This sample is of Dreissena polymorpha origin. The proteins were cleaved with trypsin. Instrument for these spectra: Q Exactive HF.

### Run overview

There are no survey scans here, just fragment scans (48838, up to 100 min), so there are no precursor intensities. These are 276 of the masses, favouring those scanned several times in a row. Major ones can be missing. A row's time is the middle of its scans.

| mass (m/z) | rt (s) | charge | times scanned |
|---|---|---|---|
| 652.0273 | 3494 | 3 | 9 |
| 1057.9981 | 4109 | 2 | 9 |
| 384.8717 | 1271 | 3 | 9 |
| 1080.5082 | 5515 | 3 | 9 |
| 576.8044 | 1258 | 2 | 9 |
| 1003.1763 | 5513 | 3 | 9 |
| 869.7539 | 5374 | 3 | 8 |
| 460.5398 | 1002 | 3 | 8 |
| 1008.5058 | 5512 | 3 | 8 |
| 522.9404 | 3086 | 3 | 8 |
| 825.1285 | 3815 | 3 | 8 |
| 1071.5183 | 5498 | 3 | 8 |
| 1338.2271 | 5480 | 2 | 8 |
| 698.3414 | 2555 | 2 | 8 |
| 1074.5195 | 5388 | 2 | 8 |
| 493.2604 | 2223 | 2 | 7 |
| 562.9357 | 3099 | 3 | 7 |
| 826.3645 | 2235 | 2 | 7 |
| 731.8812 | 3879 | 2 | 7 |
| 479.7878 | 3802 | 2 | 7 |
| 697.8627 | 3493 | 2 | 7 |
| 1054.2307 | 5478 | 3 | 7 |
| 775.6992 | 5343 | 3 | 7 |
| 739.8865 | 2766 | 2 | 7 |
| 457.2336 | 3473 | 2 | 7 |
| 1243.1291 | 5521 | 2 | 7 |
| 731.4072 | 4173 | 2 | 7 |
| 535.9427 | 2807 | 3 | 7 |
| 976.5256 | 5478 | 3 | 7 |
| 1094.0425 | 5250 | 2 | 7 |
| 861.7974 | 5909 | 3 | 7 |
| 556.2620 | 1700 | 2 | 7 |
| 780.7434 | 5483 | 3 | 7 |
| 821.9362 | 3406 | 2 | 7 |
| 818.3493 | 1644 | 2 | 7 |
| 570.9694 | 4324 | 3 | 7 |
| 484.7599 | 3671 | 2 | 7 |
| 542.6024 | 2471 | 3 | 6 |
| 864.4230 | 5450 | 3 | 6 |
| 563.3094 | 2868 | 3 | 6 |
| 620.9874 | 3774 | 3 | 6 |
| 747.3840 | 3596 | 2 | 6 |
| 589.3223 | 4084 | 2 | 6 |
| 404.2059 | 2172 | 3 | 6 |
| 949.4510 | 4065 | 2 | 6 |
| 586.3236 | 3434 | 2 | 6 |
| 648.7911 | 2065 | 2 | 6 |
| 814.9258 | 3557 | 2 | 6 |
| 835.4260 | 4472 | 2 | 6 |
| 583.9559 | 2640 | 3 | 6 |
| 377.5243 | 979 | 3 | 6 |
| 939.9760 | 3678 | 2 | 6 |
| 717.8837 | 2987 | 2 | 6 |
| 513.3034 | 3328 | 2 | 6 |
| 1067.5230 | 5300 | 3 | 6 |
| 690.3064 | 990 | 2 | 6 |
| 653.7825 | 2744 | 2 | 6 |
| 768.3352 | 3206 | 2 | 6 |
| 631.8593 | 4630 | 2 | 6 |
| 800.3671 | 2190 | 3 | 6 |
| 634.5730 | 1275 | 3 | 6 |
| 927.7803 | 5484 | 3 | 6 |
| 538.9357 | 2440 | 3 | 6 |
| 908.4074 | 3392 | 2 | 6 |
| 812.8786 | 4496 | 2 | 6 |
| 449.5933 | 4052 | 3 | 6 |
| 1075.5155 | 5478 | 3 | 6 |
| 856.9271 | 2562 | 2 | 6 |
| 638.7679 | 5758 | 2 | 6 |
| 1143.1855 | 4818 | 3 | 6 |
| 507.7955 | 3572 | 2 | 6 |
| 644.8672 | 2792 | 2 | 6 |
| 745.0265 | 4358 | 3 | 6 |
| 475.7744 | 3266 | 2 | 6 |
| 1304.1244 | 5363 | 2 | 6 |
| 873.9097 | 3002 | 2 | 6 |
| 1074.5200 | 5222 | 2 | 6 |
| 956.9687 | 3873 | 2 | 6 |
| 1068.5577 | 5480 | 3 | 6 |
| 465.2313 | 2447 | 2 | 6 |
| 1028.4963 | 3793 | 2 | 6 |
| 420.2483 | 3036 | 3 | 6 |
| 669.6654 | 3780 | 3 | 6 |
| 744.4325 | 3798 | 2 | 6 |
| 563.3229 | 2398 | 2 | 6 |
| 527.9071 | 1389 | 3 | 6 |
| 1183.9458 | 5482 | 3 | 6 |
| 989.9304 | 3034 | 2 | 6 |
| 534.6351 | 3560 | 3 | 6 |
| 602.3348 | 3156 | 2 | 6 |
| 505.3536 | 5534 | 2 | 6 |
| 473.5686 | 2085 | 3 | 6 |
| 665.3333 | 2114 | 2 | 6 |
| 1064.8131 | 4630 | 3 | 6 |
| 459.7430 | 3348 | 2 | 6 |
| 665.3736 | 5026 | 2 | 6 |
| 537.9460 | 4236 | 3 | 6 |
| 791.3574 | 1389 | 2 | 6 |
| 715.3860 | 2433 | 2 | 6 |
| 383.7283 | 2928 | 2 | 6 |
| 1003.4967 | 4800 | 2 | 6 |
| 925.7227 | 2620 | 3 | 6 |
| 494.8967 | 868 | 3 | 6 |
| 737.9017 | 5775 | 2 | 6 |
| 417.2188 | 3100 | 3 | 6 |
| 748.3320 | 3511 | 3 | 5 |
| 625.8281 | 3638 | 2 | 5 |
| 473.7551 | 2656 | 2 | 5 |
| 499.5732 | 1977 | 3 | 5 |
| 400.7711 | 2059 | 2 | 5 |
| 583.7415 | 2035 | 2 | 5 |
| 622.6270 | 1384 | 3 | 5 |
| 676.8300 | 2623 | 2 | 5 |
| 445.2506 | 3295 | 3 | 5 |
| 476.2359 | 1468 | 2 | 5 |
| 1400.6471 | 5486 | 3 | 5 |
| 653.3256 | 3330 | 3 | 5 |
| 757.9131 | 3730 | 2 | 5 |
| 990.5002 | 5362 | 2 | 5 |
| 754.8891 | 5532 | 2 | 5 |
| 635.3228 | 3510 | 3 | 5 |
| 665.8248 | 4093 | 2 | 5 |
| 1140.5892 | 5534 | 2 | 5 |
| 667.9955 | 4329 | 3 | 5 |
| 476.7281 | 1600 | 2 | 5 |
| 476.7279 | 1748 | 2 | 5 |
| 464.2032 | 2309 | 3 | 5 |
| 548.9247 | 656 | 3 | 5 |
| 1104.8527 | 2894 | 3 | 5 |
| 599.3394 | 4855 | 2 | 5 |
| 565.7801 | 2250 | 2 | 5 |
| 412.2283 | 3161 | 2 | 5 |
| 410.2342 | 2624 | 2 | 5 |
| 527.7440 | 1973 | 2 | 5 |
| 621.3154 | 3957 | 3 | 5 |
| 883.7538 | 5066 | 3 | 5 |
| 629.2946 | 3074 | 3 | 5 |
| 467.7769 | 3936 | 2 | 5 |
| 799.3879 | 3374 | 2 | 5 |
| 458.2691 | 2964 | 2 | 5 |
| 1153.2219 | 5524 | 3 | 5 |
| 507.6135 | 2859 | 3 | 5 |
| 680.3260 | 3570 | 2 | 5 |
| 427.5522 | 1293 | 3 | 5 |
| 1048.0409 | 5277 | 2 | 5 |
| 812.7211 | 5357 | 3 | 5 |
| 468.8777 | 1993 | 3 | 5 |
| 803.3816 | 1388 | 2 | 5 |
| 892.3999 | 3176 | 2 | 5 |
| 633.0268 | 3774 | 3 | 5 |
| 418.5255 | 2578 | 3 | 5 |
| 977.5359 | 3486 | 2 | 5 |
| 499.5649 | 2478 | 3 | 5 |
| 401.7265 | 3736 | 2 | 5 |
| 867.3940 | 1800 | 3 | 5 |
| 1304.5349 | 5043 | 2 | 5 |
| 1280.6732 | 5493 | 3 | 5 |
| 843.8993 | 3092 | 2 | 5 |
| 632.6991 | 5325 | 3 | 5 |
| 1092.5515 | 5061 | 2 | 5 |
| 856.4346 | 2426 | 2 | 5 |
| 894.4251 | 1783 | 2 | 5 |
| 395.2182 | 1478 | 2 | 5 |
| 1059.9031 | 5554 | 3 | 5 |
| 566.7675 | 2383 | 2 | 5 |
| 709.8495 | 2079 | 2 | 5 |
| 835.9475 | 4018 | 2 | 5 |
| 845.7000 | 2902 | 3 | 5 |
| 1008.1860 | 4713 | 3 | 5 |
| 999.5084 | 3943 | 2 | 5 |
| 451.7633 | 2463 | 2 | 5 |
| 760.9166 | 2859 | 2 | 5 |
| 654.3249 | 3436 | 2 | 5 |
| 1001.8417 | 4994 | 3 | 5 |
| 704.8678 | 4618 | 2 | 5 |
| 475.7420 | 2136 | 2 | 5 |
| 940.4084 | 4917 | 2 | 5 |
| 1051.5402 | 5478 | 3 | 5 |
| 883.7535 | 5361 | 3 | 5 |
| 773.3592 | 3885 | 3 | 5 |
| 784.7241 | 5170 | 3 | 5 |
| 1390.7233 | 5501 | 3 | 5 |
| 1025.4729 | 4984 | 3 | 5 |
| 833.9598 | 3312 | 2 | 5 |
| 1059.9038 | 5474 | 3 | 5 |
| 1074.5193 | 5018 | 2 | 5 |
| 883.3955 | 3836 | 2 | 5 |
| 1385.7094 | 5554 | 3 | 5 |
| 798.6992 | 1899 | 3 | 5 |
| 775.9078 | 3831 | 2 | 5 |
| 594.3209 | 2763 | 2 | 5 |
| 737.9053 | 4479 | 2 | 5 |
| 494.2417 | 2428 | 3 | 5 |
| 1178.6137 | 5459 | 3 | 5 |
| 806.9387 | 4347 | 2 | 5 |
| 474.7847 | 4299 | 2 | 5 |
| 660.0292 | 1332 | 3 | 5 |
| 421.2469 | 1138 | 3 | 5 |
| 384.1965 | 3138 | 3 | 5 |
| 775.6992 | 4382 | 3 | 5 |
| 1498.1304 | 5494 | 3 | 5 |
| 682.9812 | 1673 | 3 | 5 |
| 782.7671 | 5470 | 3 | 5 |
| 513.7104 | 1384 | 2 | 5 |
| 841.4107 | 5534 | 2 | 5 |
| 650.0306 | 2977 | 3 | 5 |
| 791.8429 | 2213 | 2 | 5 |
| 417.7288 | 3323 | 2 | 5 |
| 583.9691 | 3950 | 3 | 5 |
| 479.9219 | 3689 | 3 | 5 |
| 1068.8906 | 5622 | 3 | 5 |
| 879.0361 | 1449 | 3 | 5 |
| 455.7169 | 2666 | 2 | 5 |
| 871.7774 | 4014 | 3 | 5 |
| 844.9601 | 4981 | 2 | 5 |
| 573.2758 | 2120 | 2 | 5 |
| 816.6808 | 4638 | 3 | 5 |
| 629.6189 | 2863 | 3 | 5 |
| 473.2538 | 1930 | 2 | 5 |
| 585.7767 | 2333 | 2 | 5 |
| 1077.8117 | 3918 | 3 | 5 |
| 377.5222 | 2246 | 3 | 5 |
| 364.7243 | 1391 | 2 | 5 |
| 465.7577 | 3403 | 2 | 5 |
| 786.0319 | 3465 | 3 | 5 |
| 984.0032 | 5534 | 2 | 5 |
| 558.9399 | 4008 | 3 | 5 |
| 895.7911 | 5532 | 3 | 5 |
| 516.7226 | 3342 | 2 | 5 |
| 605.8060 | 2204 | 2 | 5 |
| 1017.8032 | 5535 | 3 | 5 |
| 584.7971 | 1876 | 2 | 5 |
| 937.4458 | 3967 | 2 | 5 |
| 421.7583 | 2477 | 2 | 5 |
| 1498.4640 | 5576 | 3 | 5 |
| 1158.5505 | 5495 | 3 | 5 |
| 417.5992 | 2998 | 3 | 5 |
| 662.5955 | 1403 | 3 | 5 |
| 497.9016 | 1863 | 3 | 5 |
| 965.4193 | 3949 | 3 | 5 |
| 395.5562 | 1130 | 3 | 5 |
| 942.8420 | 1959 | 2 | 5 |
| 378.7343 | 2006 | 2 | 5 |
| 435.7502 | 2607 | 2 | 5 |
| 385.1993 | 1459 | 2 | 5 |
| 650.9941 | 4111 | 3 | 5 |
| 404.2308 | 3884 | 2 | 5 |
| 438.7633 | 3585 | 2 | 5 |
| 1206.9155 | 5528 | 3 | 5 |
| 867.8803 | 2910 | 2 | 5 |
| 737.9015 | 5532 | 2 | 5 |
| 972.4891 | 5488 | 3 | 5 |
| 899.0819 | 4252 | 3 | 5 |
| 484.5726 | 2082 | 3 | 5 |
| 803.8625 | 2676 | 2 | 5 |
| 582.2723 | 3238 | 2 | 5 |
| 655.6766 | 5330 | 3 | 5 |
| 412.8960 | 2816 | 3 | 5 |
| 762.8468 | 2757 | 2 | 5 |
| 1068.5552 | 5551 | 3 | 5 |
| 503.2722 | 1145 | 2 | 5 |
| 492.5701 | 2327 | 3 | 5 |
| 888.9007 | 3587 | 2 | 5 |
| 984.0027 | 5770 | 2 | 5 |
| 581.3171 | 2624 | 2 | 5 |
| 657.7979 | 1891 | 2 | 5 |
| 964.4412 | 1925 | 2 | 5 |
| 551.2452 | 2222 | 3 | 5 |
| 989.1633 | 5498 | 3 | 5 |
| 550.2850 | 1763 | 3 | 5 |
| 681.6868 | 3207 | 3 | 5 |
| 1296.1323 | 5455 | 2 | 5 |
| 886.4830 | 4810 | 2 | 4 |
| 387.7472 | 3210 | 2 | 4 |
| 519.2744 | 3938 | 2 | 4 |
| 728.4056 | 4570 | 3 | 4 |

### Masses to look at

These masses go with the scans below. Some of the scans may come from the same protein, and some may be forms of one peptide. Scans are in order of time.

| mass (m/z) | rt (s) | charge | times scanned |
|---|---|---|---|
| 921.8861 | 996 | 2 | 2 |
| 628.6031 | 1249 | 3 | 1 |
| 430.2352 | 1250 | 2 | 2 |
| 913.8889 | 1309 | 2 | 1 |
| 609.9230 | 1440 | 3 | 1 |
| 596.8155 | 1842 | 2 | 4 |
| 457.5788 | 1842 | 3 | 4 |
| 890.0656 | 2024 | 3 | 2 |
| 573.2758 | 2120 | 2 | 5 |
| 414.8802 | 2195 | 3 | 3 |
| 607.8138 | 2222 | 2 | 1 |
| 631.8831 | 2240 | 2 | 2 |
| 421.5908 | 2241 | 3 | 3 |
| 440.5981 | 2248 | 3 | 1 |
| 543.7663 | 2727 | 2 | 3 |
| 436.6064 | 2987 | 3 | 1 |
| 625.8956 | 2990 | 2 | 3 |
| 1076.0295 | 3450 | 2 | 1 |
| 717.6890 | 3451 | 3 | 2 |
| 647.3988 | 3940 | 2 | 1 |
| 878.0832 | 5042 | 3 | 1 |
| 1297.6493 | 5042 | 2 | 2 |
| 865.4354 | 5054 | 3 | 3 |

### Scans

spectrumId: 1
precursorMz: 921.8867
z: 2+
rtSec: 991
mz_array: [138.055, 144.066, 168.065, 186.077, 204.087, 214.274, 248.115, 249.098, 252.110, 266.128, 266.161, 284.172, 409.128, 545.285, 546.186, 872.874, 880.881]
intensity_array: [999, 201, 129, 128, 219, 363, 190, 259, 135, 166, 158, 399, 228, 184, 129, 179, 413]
Identified fragments: y2 284.172; b2-NH3 249.098; b3-NH3 409.128; b2-H2O 248.115; y4 545.285; b2 266.128; y2-H2O 266.161; b4-NH3 546.186
Proposed peptide: QHC(cam)HSDDTAM(ox)VFNHK 60%
Source protein: Reelin (DPMN_004902, A0A9D4RW06), if the peptide is right

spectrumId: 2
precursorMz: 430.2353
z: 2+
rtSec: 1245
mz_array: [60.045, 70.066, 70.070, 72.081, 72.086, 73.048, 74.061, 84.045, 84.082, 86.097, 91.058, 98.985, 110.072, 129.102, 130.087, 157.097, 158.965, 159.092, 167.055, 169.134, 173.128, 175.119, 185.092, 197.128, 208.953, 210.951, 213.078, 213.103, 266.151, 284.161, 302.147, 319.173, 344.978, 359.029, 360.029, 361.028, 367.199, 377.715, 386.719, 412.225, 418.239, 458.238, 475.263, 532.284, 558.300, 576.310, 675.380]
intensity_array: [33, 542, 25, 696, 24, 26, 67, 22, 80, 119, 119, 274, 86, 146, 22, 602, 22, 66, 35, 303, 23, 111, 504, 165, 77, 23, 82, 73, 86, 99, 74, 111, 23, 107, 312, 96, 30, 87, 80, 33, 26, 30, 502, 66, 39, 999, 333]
Identified fragments: y6 576.310; imm V 72.081; a2 157.097; imm P 70.066; b2 185.092; y5 475.263; y7 675.380; PV-CO internal 169.134; PV internal 197.128; y3 319.173; y1 175.119; b3 284.161; y8-H2O++ 377.715; b3-H2O 266.151; y8++ 386.719; y3-NH3 302.147; imm T 74.061; y6-H2O 558.300; a1 60.045; b4-H2O 367.199; y5-NH3 458.238; y4 418.239
Proposed peptide: SPVTGVGSR 99%
Source protein: Reelin (DPMN_004902, A0A9D4RW06)

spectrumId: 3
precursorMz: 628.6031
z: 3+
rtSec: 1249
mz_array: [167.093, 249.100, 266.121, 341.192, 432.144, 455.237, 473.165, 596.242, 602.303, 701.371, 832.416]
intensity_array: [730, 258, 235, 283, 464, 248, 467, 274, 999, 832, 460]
Identified fragments: y4 602.303; y5 701.371; b7-NH3++ 432.144; y6 832.416; y2 341.192; b2-NH3 249.100; y3 455.237; b2 266.121
Proposed peptide: QHC(cam)HSDDTAMVFNH(cam)K 40%
Source protein: Reelin (DPMN_004902, A0A9D4RW06), if the peptide is right

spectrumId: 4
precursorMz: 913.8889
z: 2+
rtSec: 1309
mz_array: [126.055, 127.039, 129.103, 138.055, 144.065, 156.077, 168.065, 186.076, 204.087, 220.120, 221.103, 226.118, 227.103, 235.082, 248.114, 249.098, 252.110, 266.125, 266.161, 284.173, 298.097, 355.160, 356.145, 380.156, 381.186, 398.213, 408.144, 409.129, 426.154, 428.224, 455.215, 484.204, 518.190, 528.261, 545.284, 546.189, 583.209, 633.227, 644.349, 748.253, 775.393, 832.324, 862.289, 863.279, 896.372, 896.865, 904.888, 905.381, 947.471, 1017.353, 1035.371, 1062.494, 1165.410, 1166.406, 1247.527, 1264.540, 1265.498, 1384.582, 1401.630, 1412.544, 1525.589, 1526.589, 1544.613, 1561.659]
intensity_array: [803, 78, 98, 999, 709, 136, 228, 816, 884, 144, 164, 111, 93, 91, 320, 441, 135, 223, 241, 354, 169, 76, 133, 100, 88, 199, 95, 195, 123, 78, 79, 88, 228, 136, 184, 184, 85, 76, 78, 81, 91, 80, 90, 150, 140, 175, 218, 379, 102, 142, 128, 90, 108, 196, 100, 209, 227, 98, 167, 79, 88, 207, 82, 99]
Identified fragments: b2-NH3 249.098; prec-NH3++ 905.381; y2 284.173; b2-H2O 248.114; y2-H2O 266.161; b9-NH3++ 518.190; b2 266.125; prec-H2O++ 904.888; y11 1264.540; b13-NH3 1526.589; y3 398.213; b10-NH3 1166.406; b3-NH3 409.129; y4 545.284; b4-NH3 546.189; HC(cam) internal 298.097; y12 1401.630; b7-NH3 863.279; y4-NH3 528.261; NH internal 252.110; b9-NH3 1035.371; b3 426.154; b10-H2O 1165.410; y8 947.471; y11-NH3 1247.527; y13 1561.659; y12-NH3 1384.582; y1-H2O 129.103; b3-H2O 408.144; y6 775.393; b7-H2O 862.289; y9 1062.494; b13-H2O 1525.589; y3-NH3 381.186; b10-H2O++ 583.209; y13-NH3 1544.613; b6-NH3 748.253; b14-NH3++ 832.324; b12-NH3 1412.544; y5 644.349; b5-NH3 633.227
Proposed peptide: QHC(cam)HSDDTAMVFNHK 99%
Source protein: Reelin (DPMN_004902, A0A9D4RW06)

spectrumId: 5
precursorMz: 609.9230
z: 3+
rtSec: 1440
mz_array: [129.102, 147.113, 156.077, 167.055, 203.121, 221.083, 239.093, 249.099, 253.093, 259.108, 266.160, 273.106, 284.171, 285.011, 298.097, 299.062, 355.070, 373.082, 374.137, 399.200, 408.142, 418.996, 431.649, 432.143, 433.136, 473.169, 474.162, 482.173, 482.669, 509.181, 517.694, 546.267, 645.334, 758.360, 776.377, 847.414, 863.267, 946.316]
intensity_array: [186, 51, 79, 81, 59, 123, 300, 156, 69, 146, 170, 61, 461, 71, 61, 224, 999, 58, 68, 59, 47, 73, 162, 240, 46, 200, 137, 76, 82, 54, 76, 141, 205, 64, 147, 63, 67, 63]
Relative to scan 4, the neutral mass is about 0.98 Da heavier. Shared peaks include that scan's y2. Moved by the same mass: that scan's y3 to 399.200, y4 to 546.267, y5 to 645.334, y6 to 776.377.
Identified fragments: y2 284.171; b7-NH3++ 432.143; y5 645.334; y1-H2O 129.102; y2-H2O 266.160; b7-H2O++ 431.649; b2-NH3 249.099; y6 776.377; y4 546.267; b8-NH3++ 482.669; b8-H2O++ 482.173; b9-H2O++ 517.694; b6-H2O++ 374.137; b7-NH3 863.267; y7 847.414; b4-H2O++ 273.106; y3 399.200; y1 147.113; b3-H2O 408.142
Proposed peptide: QHC(cam)HSDDTAMVFN(deam)HK 99%
Source protein: Reelin (DPMN_004902, A0A9D4RW06)

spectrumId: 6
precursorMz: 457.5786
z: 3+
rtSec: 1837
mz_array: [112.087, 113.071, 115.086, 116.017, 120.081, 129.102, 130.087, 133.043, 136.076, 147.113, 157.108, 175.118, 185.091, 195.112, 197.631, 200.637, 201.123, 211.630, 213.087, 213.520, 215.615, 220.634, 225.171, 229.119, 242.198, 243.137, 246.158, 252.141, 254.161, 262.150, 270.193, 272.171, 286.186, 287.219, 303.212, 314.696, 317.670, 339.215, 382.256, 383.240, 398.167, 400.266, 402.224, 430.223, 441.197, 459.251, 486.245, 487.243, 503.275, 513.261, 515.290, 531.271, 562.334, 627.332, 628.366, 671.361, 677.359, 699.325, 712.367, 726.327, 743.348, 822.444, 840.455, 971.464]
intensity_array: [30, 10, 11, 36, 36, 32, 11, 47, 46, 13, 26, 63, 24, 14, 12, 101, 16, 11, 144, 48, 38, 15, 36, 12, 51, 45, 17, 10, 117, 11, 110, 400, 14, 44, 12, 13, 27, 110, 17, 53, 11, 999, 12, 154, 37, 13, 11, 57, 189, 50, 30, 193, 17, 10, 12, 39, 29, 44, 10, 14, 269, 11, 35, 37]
Identified fragments: y3 400.266; b6 743.348; b4 531.271; a4 503.275; b3 430.223; PD internal 213.087; PR internal 254.161; b2 270.193; y3++ 200.637; y3-NH3 383.240; a2 242.198; b4-H2O 513.261; imm C(cam) 133.043; b3++ 215.615; PDID internal 441.197; b8 971.464; y7 840.455; y1-H2O 129.102; y4 515.290; imm R-NH3 112.087; PD-CO internal 185.091; y3-H2O 382.256; DI-CO internal 201.123; y2-NH3 286.186; b6-NH3 726.327; y1 147.113; y5++ 314.696; y2 303.212; a3 402.224; DI internal 229.119; y1-NH3 130.087; y7-H2O 822.444
Proposed peptide: RIC(cam)TPDIDPRK 99%
Source protein: Reelin (DPMN_004902, A0A9D4RW06)

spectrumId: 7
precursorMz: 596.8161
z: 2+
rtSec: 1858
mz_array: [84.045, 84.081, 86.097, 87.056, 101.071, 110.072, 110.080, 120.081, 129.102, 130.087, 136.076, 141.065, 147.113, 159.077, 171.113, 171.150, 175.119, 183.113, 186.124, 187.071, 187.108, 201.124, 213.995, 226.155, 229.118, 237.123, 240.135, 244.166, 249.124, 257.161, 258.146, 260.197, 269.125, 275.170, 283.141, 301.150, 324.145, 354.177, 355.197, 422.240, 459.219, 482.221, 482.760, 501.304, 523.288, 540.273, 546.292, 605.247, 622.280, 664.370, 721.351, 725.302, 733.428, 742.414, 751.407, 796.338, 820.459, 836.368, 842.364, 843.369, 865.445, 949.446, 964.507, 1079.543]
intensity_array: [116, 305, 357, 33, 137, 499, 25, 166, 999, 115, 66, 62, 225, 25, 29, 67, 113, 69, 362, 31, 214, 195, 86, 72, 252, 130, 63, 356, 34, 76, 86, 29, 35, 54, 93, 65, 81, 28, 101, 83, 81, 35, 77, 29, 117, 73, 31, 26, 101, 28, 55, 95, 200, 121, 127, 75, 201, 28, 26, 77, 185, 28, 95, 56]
Identified fragments: y1-H2O 129.102; imm L/I 86.097; y2 244.166; imm K-NH3 84.081; b2 229.118; y1 147.113; a2 201.124; y7 865.445; y6 751.407; imm E-H2O 84.045; y1-NH3 130.087; y3-H2O 355.197; y8 964.507; VNS-H2O internal 283.141; y8++ 482.760; y9++ 540.273; y2-H2O 226.155; imm Y 136.076; VNS internal 301.150; y9 1079.543; imm N 87.056; y4 501.304; y5 664.370; b8 949.446
Proposed peptide: LDVNSYKEPK 99%
Source protein: Reelin (DPMN_004902, A0A9D4RW06)

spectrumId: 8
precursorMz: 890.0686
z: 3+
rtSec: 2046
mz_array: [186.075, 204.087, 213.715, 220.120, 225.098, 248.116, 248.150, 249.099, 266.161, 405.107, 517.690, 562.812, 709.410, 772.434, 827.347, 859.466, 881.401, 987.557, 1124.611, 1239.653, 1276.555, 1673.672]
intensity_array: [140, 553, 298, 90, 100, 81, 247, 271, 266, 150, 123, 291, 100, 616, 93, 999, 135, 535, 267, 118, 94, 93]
Compared with scan 5, this peptide measures about 840.44 Da heavier. Moved by the same mass: that scan's y1 to 987.557 (y10 here), y2 to 1124.611 (y11 here), y3 to 1239.653 (y12 here).
Identified fragments: y9 859.466; y8 772.434; y10 987.557; y11++ 562.812; b2-NH3 249.099; y11 1124.611; HK internal 266.161; b9-H2O++ 517.690; y12 1239.653; HS internal 225.098; b2-H2O 248.116
Proposed peptide: QHC(cam)HSDDTAMVFN(deam)HKSPVTGVGSR 55%
Source protein: Reelin (DPMN_004902, A0A9D4RW06), if the peptide is right

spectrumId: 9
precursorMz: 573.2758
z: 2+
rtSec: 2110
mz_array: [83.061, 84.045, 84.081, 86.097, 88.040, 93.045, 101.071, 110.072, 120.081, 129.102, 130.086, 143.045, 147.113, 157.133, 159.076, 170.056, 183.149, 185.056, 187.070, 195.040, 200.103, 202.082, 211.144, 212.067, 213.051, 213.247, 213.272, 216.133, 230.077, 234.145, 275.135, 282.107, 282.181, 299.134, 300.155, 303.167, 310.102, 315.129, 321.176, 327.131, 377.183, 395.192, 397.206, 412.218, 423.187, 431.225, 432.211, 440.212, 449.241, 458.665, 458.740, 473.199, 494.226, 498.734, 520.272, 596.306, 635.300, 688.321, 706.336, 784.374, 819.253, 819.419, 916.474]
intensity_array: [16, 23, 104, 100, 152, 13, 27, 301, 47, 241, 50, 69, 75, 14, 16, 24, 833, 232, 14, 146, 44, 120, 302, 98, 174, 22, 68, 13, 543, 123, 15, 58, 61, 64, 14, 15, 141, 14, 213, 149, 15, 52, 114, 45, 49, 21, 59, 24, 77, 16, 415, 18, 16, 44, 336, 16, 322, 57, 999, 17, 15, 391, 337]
Identified fragments: y7 706.336; PL-CO internal 183.149; b2 230.077; y9++ 458.740; y8 819.419; y9 916.474; y5 520.272; y6 635.300; PL internal 211.144; y1-H2O 129.102; y3 321.176; b2-NH3 213.051; a1 88.040; b3 327.131; b3-NH3 310.102; y2 234.145; a2 202.082; PLAD internal 397.206; imm K-NH3 84.081; imm L/I 86.097; b2-H2O 212.067; y1 147.113; a3 299.134; PLA internal 282.181; y4-NH3 432.211; y7-H2O 688.321; y1-NH3 130.086; b4-NH3 423.187; a4 412.218; AQ internal 200.103; imm Q 101.071; b4 440.212; imm Q-NH3 84.045; y4-H2O 431.225; PLADAQ internal 596.306; b5-NH3 494.226; AD-CO internal 159.076; y3-H2O 303.167; AD internal 187.070; LAD internal 300.155; DAQ internal 315.129; y2-H2O 216.133
Proposed peptide: DNPLADAQSSK 99%
Source protein: Reelin (DPMN_004902, A0A9D4RW06)

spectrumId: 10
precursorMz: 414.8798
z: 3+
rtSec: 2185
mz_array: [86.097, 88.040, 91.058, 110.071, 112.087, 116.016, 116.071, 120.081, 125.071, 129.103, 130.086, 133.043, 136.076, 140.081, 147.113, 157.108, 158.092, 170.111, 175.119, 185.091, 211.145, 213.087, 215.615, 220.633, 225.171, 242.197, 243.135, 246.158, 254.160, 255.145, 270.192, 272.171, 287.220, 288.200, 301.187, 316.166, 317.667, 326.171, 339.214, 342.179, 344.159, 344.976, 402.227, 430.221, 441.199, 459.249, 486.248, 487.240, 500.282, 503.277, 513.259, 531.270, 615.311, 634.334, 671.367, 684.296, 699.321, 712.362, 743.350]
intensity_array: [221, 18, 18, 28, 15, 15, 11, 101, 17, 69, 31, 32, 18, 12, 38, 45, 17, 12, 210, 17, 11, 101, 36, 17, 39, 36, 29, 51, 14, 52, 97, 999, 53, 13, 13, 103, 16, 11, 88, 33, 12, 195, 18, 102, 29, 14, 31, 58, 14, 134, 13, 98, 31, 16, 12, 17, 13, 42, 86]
Against scan 6, the neutral mass is about 128.10 Da lighter. Recurring here: that scan's b2, b3, b3++, b4 and b6. Moved by the same mass: scan 6's y2 to 175.119 (y1 here), y3 to 272.171 (y2 here), y7 to 712.362 (y6 here).
Identified fragments: y2 272.171; imm L/I 86.097; y1 175.119; a4 503.277; b3 430.221; PD internal 213.087; b4 531.270; b2 270.192; b6 743.350; y2-NH3 255.145; y1-H2O 157.108; y6 712.362; b3++ 215.615; a2 242.197; imm C(cam) 133.043; y5 615.311; PDID internal 441.199; a3 402.227; imm D 88.040; y1-NH3 158.092; PD-CO internal 185.091; imm R-NH3 112.087; y2-H2O 254.160; y4 500.282; b4-H2O 513.259; PDI internal 326.171
Proposed peptide: RIC(cam)TPDIDPR 99%
Source protein: Reelin (DPMN_004902, A0A9D4RW06)

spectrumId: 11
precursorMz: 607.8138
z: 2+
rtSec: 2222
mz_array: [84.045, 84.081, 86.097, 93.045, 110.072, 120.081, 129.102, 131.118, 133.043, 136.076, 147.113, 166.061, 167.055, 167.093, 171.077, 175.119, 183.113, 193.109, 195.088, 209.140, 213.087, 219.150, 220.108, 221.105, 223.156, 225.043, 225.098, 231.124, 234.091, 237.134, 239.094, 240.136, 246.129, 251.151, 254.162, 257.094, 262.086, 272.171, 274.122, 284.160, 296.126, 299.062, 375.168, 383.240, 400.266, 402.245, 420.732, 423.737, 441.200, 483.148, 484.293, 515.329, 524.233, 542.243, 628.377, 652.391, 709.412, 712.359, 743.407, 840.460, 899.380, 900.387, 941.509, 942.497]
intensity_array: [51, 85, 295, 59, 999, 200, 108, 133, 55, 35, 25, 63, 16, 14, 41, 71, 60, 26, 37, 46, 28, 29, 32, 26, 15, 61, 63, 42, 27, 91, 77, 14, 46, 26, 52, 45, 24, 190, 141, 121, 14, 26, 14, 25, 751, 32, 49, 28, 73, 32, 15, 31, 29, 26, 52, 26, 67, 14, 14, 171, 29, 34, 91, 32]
Relative to scan 6, the neutral mass is about 156.10 Da lighter. Recurring here: scan 6's y1, y3 and y7. Shifted by that mass: that scan's b3 to 274.122 (b2 here), b4 to 375.168 (b3 here).
Identified fragments: y3 400.266; imm L/I 86.097; y7 840.460; b2 274.122; y1-H2O 129.102; y8 941.509; imm K-NH3 84.081; PDID internal 441.200; imm C(cam) 133.043; y5 628.377; y7++ 420.732; a2 246.129; y3-NH3 383.240; y1 147.113; b3 375.168; y6 743.407
Proposed peptide: IC(cam)TPDIDPRK 99%
Source protein: Reelin (DPMN_004902, A0A9D4RW06)

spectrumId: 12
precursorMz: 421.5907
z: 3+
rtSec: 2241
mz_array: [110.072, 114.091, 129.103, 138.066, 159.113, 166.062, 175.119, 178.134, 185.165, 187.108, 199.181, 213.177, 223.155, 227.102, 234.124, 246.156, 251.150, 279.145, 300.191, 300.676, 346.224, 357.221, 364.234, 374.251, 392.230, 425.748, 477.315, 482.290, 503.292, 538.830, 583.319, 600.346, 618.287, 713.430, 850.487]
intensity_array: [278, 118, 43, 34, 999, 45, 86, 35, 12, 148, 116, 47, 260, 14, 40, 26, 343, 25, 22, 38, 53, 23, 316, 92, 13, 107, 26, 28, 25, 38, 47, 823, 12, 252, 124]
Identified fragments: a2 159.113; y5 600.346; IH internal 251.150; LIH internal 364.234; imm H 110.072; IH-CO internal 223.155; y6 713.430; b2 187.108; y7 850.487; y7++ 425.748; y3 374.251; y1 175.119; y5-NH3 583.319; y5++ 300.676; y9++ 538.830; y8++ 482.290; y2 246.156; LIHL internal 477.315; y4 503.292; y6++ 357.221; b3 300.191; PE internal 227.102
Proposed peptide: SVLIHLPEKAR 99%
Source protein: Reelin (DPMN_004902, A0A9D4RW06)

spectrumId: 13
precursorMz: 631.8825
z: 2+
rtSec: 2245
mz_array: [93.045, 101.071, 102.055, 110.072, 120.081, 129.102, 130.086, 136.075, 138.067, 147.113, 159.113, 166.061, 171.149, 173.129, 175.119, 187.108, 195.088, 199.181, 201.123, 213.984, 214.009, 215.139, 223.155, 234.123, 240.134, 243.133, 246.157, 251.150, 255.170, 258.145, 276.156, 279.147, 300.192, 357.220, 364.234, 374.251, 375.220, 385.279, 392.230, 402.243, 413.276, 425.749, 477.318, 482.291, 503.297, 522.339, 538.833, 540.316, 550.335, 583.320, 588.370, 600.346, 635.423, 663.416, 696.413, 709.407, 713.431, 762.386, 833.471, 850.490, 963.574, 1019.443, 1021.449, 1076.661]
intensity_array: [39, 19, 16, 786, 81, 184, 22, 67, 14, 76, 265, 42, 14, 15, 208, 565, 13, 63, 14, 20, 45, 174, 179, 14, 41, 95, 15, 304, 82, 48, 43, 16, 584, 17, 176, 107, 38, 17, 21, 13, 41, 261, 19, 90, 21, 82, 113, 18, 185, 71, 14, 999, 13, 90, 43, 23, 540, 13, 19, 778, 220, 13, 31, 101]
Same neutral mass as scan 12, in a different charge state and at about the same time. The peaks in common include scan 12's y4, y5, y6, y6++, y7, y7++, y8++ and y9++.
Identified fragments: y5 600.346; imm H 110.072; y7 850.490; b3 300.192; b2 187.108; y6 713.431; IH internal 251.150; a2 159.113; y7++ 425.749; y8 963.574; y1 175.119; b5 550.335; IH-CO internal 223.155; LIH internal 364.234; y9++ 538.833; y3 374.251; y9 1076.661; b6 663.416; y8++ 482.291; a5 522.339; y5-NH3 583.320; EK internal 258.145; EK-H2O internal 240.134; b4 413.276; y4 503.297; LIHL internal 477.318; y7-NH3 833.471; a4 385.279; y6++ 357.220; imm E 102.055; y2 246.157; y10++ 588.370; a6 635.423
Proposed peptide: SVLIHLPEKAR 99%
Source protein: Reelin (DPMN_004902, A0A9D4RW06)

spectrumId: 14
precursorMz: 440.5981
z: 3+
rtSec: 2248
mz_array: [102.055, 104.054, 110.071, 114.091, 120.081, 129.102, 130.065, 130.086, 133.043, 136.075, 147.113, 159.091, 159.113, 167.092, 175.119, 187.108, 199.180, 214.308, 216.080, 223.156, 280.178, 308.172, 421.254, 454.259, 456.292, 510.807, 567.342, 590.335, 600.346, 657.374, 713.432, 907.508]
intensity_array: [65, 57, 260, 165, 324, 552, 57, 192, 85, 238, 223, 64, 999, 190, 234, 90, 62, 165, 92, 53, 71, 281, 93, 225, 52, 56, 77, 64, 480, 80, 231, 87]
Relative to scan 13, the neutral mass is about 57.02 Da heavier. Recurring here: that scan's b2, y1, y5 and y6. Moved by the same mass, divided by the ion's charge: scan 13's y7 to 907.508, y7++ to 454.259, y8++ to 510.807, y9++ to 567.342.
Identified fragments: a2 159.113; y5 600.346; IH(cam) internal 308.172; imm H 110.071; y1 175.119; y6 713.432; y7++ 454.259; LIH(cam) internal 421.254; b2 187.108; y7 907.508; y9++ 567.342; IH(cam)-CO internal 280.178; imm E 102.055; y8++ 510.807
Proposed peptide: SVLIH(cam)LPEKAR 90%
Source protein: Reelin (DPMN_004902, A0A9D4RW06)

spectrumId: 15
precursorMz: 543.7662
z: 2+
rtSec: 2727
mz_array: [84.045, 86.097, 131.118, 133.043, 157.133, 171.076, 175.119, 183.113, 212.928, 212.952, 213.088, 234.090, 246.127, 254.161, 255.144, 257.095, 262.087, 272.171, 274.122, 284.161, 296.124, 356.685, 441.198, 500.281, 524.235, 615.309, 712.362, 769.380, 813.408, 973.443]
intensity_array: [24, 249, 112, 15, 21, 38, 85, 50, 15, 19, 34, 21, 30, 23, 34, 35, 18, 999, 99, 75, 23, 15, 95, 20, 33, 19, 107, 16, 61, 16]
Compared with scan 11, the neutral mass is about 128.10 Da lighter. Shared peaks include scan 11's b2. Shifted by that mass, divided by the ion's charge: that scan's y3 to 272.171 (y2 here), y5 to 500.281 (y4 here), y6 to 615.309 (y5 here), y7 to 712.362 (y6 here), y7++ to 356.685 (y6++ here).
Identified fragments: y2 272.171; imm L/I 86.097; y6 712.362; b2 274.122; PDID internal 441.198; y1 175.119; y7 813.408; PD internal 213.088; y2-NH3 255.144; a2 246.127; y2-H2O 254.161; C(cam)T-CO internal 234.090; y4 500.281; y5 615.309; C(cam)T internal 262.087; y8 973.443; y6++ 356.685; imm C(cam) 133.043
Proposed peptide: IC(cam)TPDIDPR 99%
Source protein: Reelin (DPMN_004902, A0A9D4RW06)

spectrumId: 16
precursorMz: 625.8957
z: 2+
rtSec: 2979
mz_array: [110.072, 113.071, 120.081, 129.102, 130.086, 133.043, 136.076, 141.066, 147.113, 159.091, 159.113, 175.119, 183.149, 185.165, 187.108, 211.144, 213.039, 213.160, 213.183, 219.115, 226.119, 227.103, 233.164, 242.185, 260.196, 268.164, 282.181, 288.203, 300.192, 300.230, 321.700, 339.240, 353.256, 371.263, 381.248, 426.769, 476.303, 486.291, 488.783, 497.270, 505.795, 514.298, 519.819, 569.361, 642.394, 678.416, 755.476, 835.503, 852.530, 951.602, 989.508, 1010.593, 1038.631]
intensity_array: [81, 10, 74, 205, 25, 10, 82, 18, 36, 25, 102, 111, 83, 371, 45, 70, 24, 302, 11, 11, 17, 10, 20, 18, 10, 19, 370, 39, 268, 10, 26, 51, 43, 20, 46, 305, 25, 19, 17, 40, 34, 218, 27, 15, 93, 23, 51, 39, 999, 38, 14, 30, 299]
Identified fragments: y7 852.530; a2 185.165; b3-H2O 282.181; y7++ 426.769; b2 213.160; y9 1038.631; b3 300.192; y4 514.298; y1 175.119; VS-CO internal 159.113; y5 642.394; PL-CO internal 183.149; PL internal 211.144; y6 755.476; PLK internal 339.240; b4-H2O 381.248; VS internal 187.108; y4-NH3 497.270; y7-NH3 835.503; y8 951.602; y9++ 519.819; y5++ 321.700; y8++ 476.303; PLKPIE internal 678.416; LK internal 242.185
Proposed peptide: LVSVPLKPIER 99%
Source protein: Reelin (DPMN_004902, A0A9D4RW06)

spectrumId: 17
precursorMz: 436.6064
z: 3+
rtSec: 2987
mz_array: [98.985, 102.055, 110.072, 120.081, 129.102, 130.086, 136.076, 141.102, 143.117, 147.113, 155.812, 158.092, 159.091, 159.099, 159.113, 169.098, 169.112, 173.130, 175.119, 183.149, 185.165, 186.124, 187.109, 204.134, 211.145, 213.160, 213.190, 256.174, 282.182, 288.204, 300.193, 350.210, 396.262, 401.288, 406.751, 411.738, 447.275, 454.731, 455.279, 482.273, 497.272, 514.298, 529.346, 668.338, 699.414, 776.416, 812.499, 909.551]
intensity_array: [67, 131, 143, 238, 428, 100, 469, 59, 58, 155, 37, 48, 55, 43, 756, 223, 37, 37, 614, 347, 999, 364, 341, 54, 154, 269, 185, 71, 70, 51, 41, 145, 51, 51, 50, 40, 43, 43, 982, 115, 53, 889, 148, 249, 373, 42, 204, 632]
Against scan 16, the neutral mass is about 57.02 Da heavier. Recurring here: scan 16's b2, b3, y1 and y4. Shifted by that mass, divided by the ion's charge: scan 16's y5 to 699.414, y5++ to 350.210, y6 to 812.499, y7 to 909.551, y7++ to 455.279.
Identified fragments: a2 185.165; y7++ 455.279; y4 514.298; VS-CO internal 159.113; y7 909.551; y1 175.119; y5 699.414; PL-CO internal 183.149; VS internal 187.109; b2 213.160; VS-H2O internal 169.098; y6 812.499; PL internal 211.145; y5++ 350.210; imm E 102.055; b3-H2O 282.182; y4-NH3 497.272; PLK(cam) internal 396.262; y6++ 406.751; y1-NH3 158.092; b3 300.193
Proposed peptide: LVSVPLK(cam)PIER 75%
Source protein: Reelin (DPMN_004902, A0A9D4RW06), if the peptide is right

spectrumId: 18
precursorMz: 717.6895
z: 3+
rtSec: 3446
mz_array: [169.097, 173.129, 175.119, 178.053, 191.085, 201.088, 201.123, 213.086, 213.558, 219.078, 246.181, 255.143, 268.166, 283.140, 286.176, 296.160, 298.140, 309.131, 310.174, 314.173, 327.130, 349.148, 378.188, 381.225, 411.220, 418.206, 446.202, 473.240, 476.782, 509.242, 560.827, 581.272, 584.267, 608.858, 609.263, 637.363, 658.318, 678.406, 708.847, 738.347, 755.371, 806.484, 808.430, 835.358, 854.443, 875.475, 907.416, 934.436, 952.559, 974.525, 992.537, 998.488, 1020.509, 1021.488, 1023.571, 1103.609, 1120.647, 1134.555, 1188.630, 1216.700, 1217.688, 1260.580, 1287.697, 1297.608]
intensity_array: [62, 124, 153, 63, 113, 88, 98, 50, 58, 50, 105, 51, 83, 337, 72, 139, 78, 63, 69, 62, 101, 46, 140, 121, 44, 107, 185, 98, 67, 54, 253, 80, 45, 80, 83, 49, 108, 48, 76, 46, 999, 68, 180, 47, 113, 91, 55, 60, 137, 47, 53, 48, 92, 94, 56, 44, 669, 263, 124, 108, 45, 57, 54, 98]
Identified fragments: y6 755.371; PGQ internal 283.140; b11 1134.555; PGQY internal 446.202; b8 808.430; y6++ 378.188; a2 173.129; y7 854.443; y5 658.318; NPD internal 327.130; b2 201.123; y3 473.240; b12 1297.608; b10 1020.509; PGQYY internal 609.263; y2 310.174; HGN internal 309.131; b6 637.363; GQY internal 349.148; y6-NH3 738.347; y4-NH3 584.267
Proposed peptide: LSVSIHGNPDNYVPGQYYK 99%
Source protein: Reelin (DPMN_004902, A0A9D4RW06)

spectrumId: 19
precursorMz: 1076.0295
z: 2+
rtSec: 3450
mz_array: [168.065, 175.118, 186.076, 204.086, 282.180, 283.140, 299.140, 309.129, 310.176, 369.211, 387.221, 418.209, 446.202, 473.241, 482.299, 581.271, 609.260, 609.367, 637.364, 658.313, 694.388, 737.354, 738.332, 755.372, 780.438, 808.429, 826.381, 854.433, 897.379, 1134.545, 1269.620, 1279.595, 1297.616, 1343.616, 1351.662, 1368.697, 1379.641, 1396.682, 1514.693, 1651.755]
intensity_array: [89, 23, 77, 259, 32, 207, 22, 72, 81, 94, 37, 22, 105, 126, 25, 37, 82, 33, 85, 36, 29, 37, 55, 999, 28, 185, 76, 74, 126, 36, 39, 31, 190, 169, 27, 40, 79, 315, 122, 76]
Same neutral mass as scan 18, at another charge and at about the same time. The peaks in common include scan 18's b8, b11, b12, y2, y3, y5, y6 and y7.
Identified fragments: y6 755.372; b13 1396.682; PGQ internal 283.140; b12 1297.616; b8 808.429; y11 1343.616; y3 473.241; y13 1514.693; PGQY internal 446.202; b4-H2O 369.211; b6 637.364; y2 310.176; b13-NH3 1379.641; y14++ 826.381; y14 1651.755; y7 854.433; HGN internal 309.129; y6-NH3 738.332; a13 1368.697; a12 1269.620; b4 387.221; y5 658.313; b11 1134.545; a6 609.367; b3-H2O 282.180; b12-H2O 1279.595; b7 694.388; a8 780.438; b5-H2O 482.299
Proposed peptide: LSVSIHGNPDNYVPGQYYK 99%
Source protein: Reelin (DPMN_004902, A0A9D4RW06)

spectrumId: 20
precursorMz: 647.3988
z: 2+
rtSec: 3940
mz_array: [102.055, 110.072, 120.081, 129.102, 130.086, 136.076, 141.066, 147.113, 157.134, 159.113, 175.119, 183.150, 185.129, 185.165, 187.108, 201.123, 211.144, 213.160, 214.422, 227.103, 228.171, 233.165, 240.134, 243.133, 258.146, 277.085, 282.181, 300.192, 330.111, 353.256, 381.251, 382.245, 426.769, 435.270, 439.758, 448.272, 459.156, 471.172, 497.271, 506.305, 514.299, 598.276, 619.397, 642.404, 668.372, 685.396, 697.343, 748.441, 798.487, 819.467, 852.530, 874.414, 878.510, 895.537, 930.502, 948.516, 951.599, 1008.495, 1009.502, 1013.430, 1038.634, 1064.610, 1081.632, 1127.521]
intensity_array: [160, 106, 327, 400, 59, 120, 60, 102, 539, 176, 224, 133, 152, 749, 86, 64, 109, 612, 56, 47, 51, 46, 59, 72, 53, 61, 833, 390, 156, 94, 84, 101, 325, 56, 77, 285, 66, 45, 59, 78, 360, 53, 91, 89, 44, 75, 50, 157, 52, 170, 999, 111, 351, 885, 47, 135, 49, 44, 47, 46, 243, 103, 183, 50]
Against scan 16, the neutral mass is about 43.01 Da heavier. Recurring here: scan 16's b2, b3, y1 and y4. Moved by the same mass, divided by the ion's charge: scan 16's y5 to 685.396, y6 to 798.487, y7 to 895.537, y7++ to 448.272, y9 to 1081.632.
Identified fragments: y7 895.537; b3-H2O 282.181; a2 185.165; b2 213.160; b3 300.192; y4 514.299; y7-NH3 878.510; y7++ 448.272; y1 175.119; y9 1081.632; VS-CO internal 159.113; imm E 102.055; PL-CO internal 183.150; PL internal 211.144; y9-NH3 1064.610; PLK(carb) internal 382.245; VS internal 187.108; b4-H2O 381.251; y7-NH3++ 439.758; y5 685.396; IE internal 243.133; y4-NH3 497.271; y6 798.487; y5-NH3 668.372
Proposed peptide: LVSVPLK(carb)PIER 90%
Source protein: Reelin (DPMN_004902, A0A9D4RW06)

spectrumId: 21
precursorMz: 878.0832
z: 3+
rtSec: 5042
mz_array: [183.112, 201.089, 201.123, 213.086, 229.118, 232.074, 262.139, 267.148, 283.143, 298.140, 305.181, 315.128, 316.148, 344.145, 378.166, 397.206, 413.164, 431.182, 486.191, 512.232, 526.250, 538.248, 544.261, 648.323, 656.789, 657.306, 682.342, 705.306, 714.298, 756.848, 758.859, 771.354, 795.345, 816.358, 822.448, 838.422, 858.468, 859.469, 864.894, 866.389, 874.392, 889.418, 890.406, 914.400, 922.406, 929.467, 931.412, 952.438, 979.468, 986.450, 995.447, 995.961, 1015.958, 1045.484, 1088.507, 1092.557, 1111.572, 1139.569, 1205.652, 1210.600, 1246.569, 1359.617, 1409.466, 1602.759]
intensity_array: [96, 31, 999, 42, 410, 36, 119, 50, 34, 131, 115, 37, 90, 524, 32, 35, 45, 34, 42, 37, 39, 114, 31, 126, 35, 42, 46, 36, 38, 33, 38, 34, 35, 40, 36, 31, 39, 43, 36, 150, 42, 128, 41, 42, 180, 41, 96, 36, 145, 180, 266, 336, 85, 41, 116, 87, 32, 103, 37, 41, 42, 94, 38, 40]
Identified fragments: a2 201.123; b3 344.145; b2 229.118; y16++ 995.447; y16-H2O++ 986.450; y7 866.389; y8 979.468; y14++ 889.418; y2 262.139; y18++ 1088.507; y4 538.248; a3 316.148; y9 1092.557; PD internal 213.086; b5-H2O 526.250; b12++ 714.298; y10 1205.652; b12-H2O++ 705.306; y6 795.345; AE internal 201.089; b5 544.261
Proposed peptide: DLDLSVPDYQKDIILAEQFEDK with a calcium ion in place of two protons (+37.947 Da); the site is not settled 90%
Source protein: Reelin (DPMN_004902, A0A9D4RW06)

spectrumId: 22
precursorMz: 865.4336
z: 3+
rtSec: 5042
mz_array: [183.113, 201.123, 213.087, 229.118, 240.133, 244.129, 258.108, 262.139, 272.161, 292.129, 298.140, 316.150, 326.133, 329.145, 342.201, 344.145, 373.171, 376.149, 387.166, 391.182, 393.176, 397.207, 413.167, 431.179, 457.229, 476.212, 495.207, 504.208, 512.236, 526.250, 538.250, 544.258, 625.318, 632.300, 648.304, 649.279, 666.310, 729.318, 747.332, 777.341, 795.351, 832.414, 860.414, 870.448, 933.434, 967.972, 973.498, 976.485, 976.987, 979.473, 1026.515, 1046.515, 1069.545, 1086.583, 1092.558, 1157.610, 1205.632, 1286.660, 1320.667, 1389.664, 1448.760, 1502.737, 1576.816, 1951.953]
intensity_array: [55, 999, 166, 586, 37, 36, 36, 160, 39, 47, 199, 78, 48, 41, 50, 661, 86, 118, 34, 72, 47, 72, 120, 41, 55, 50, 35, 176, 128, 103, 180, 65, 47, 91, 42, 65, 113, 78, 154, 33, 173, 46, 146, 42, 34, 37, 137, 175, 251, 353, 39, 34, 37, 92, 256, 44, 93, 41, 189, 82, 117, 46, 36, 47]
Compared with scan 21, the neutral mass is about 37.95 Da lighter. Shared peaks include scan 21's b3, b5, y2, y4, y6, y8, y9 and y10. Shifted by that mass, divided by the ion's charge: that scan's y14++ to 870.448, y16++ to 976.485, y18++ to 1069.545.
Identified fragments: a2 201.123; b3 344.145; b2 229.118; y8 979.473; y9 1092.558; y16++ isotope 976.987; y11 1320.667; y4 538.250; PDYQ internal 504.208; y16++ 976.485; y6 795.351; PD internal 213.087; y2 262.139; PDYQKD internal 747.332; PDY internal 376.149; y12 1448.760; y5 666.310; b5-H2O 526.250; y10 1205.632; PDYQK internal 632.300; y3-H2O 373.171; b12 1389.664; a3 316.150; y3 391.182; b5 544.258; y5-NH3 649.279; b4 457.229; LDL internal 342.201; AEQF internal 476.212; b3-H2O 326.133; y16 1951.953; YQ internal 292.129; b6-H2O 625.318; b13 1502.737; y14++ 870.448; y5-H2O 648.304; AEQ internal 329.145; y16-NH3++ 967.972; y18++ 1069.545; y2-H2O 244.129; y13 1576.816; EQ internal 258.108; y6-H2O 777.341
Proposed peptide: DLDLSVPDYQKDIILAEQFEDK 99%
Source protein: Reelin (DPMN_004902, A0A9D4RW06)

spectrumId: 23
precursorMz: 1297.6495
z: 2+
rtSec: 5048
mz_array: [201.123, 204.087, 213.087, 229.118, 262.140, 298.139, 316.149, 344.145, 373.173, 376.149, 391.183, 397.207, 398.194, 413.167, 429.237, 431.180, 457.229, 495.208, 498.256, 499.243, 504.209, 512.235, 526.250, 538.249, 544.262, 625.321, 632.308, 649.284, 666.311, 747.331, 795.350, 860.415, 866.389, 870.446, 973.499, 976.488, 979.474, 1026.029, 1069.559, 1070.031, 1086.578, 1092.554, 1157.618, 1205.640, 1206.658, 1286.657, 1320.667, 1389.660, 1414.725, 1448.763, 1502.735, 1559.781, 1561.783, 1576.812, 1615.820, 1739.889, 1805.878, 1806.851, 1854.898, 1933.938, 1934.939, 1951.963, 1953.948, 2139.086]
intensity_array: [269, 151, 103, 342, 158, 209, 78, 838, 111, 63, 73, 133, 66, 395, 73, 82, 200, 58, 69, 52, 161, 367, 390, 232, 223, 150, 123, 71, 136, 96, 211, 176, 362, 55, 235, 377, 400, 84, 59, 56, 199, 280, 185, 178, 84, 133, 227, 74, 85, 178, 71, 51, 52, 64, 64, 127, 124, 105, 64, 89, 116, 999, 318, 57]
The same neutral mass as scan 22, at another charge and at about the same time. Shared peaks include that scan's y9, y10, y11, y12, y13, y14++, y16 and y16++.
Identified fragments: y16 1951.963; b3 344.145; y8 979.474; b5-H2O 526.250; y16++ 976.488; y7 866.389; b2 229.118; y9 1092.554; a2 201.123; y4 538.249; y11 1320.667; b5 544.262; y6 795.350; b4 457.229; y10 1205.640; y12 1448.763; PDYQ internal 504.209; y2 262.140; b6-H2O 625.321; y5 666.311; y14 1739.889; PDYQK internal 632.308; y16-NH3 1934.939; y3-H2O 373.173; PD internal 213.087; PDYQKD internal 747.331; y16-H2O 1933.938; y17++ 1026.029; a3 316.149; b12 1389.660; y3 391.183; a4 429.237; y5-NH3 649.284; b13 1502.735; b14 1615.820; y13 1576.812; y15 1854.898; PDY internal 376.149; y14++ 870.446; y13-NH3 1559.781
Proposed peptide: DLDLSVPDYQKDIILAEQFEDK 99%
Source protein: Reelin (DPMN_004902, A0A9D4RW06)

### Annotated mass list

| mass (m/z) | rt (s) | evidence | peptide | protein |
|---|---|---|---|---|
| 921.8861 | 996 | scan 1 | QHC(cam)HSDDTAM(ox)VFNHK (uncertain) | Reelin (A0A9D4RW06), if the peptide is right |
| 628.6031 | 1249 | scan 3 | QHC(cam)HSDDTAMVFNH(cam)K (only a guess) | Reelin (A0A9D4RW06), if the peptide is right |
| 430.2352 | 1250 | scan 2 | SPVTGVGSR | Reelin (A0A9D4RW06) |
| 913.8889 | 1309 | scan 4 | QHC(cam)HSDDTAMVFNHK | Reelin (A0A9D4RW06) |
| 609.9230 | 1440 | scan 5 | QHC(cam)HSDDTAMVFN(deam)HK | Reelin (A0A9D4RW06) |
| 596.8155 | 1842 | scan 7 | LDVNSYKEPK | Reelin (A0A9D4RW06) |
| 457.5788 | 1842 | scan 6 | RIC(cam)TPDIDPRK | Reelin (A0A9D4RW06) |
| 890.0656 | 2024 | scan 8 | QHC(cam)HSDDTAMVFN(deam)HKSPVTGVGSR (uncertain) | Reelin (A0A9D4RW06), if the peptide is right |
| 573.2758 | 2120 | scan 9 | DNPLADAQSSK | Reelin (A0A9D4RW06) |
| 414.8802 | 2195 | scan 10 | RIC(cam)TPDIDPR | Reelin (A0A9D4RW06) |
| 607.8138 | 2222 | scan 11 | IC(cam)TPDIDPRK | Reelin (A0A9D4RW06) |
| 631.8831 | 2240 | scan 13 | SVLIHLPEKAR | Reelin (A0A9D4RW06) |
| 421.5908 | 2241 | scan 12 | SVLIHLPEKAR | Reelin (A0A9D4RW06) |
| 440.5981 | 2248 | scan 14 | SVLIH(cam)LPEKAR | Reelin (A0A9D4RW06) |
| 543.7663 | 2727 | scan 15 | IC(cam)TPDIDPR | Reelin (A0A9D4RW06) |
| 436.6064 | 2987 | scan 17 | LVSVPLK(cam)PIER (uncertain) | Reelin (A0A9D4RW06), if the peptide is right |
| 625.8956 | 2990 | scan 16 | LVSVPLKPIER | Reelin (A0A9D4RW06) |
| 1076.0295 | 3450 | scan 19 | LSVSIHGNPDNYVPGQYYK | Reelin (A0A9D4RW06) |
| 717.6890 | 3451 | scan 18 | LSVSIHGNPDNYVPGQYYK | Reelin (A0A9D4RW06) |
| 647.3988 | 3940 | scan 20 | LVSVPLK(carb)PIER | Reelin (A0A9D4RW06) |
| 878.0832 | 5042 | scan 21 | DLDLSVPDYQKDIILAEQFEDK and a calcium ion in place of two protons (+37.947 Da), position not fixed by the fragments | Reelin (A0A9D4RW06) |
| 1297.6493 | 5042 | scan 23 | DLDLSVPDYQKDIILAEQFEDK | Reelin (A0A9D4RW06) |
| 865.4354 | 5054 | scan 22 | DLDLSVPDYQKDIILAEQFEDK | Reelin (A0A9D4RW06) |

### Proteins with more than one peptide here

- Scans 2, 4, 5, 6, 7, 9, 10, 11, 12, 13, 14, 15, 16, 18, 19, 20, 21, 22 and 23: 12 peptides of Reelin (DPMN_004902, A0A9D4RW06). These scans cover residues 50-68, 296-306, 419-429, 491-536, 571-581 and 624-644 of its 1178 residues. Scans 1, 3, 8 and 17 may belong here too.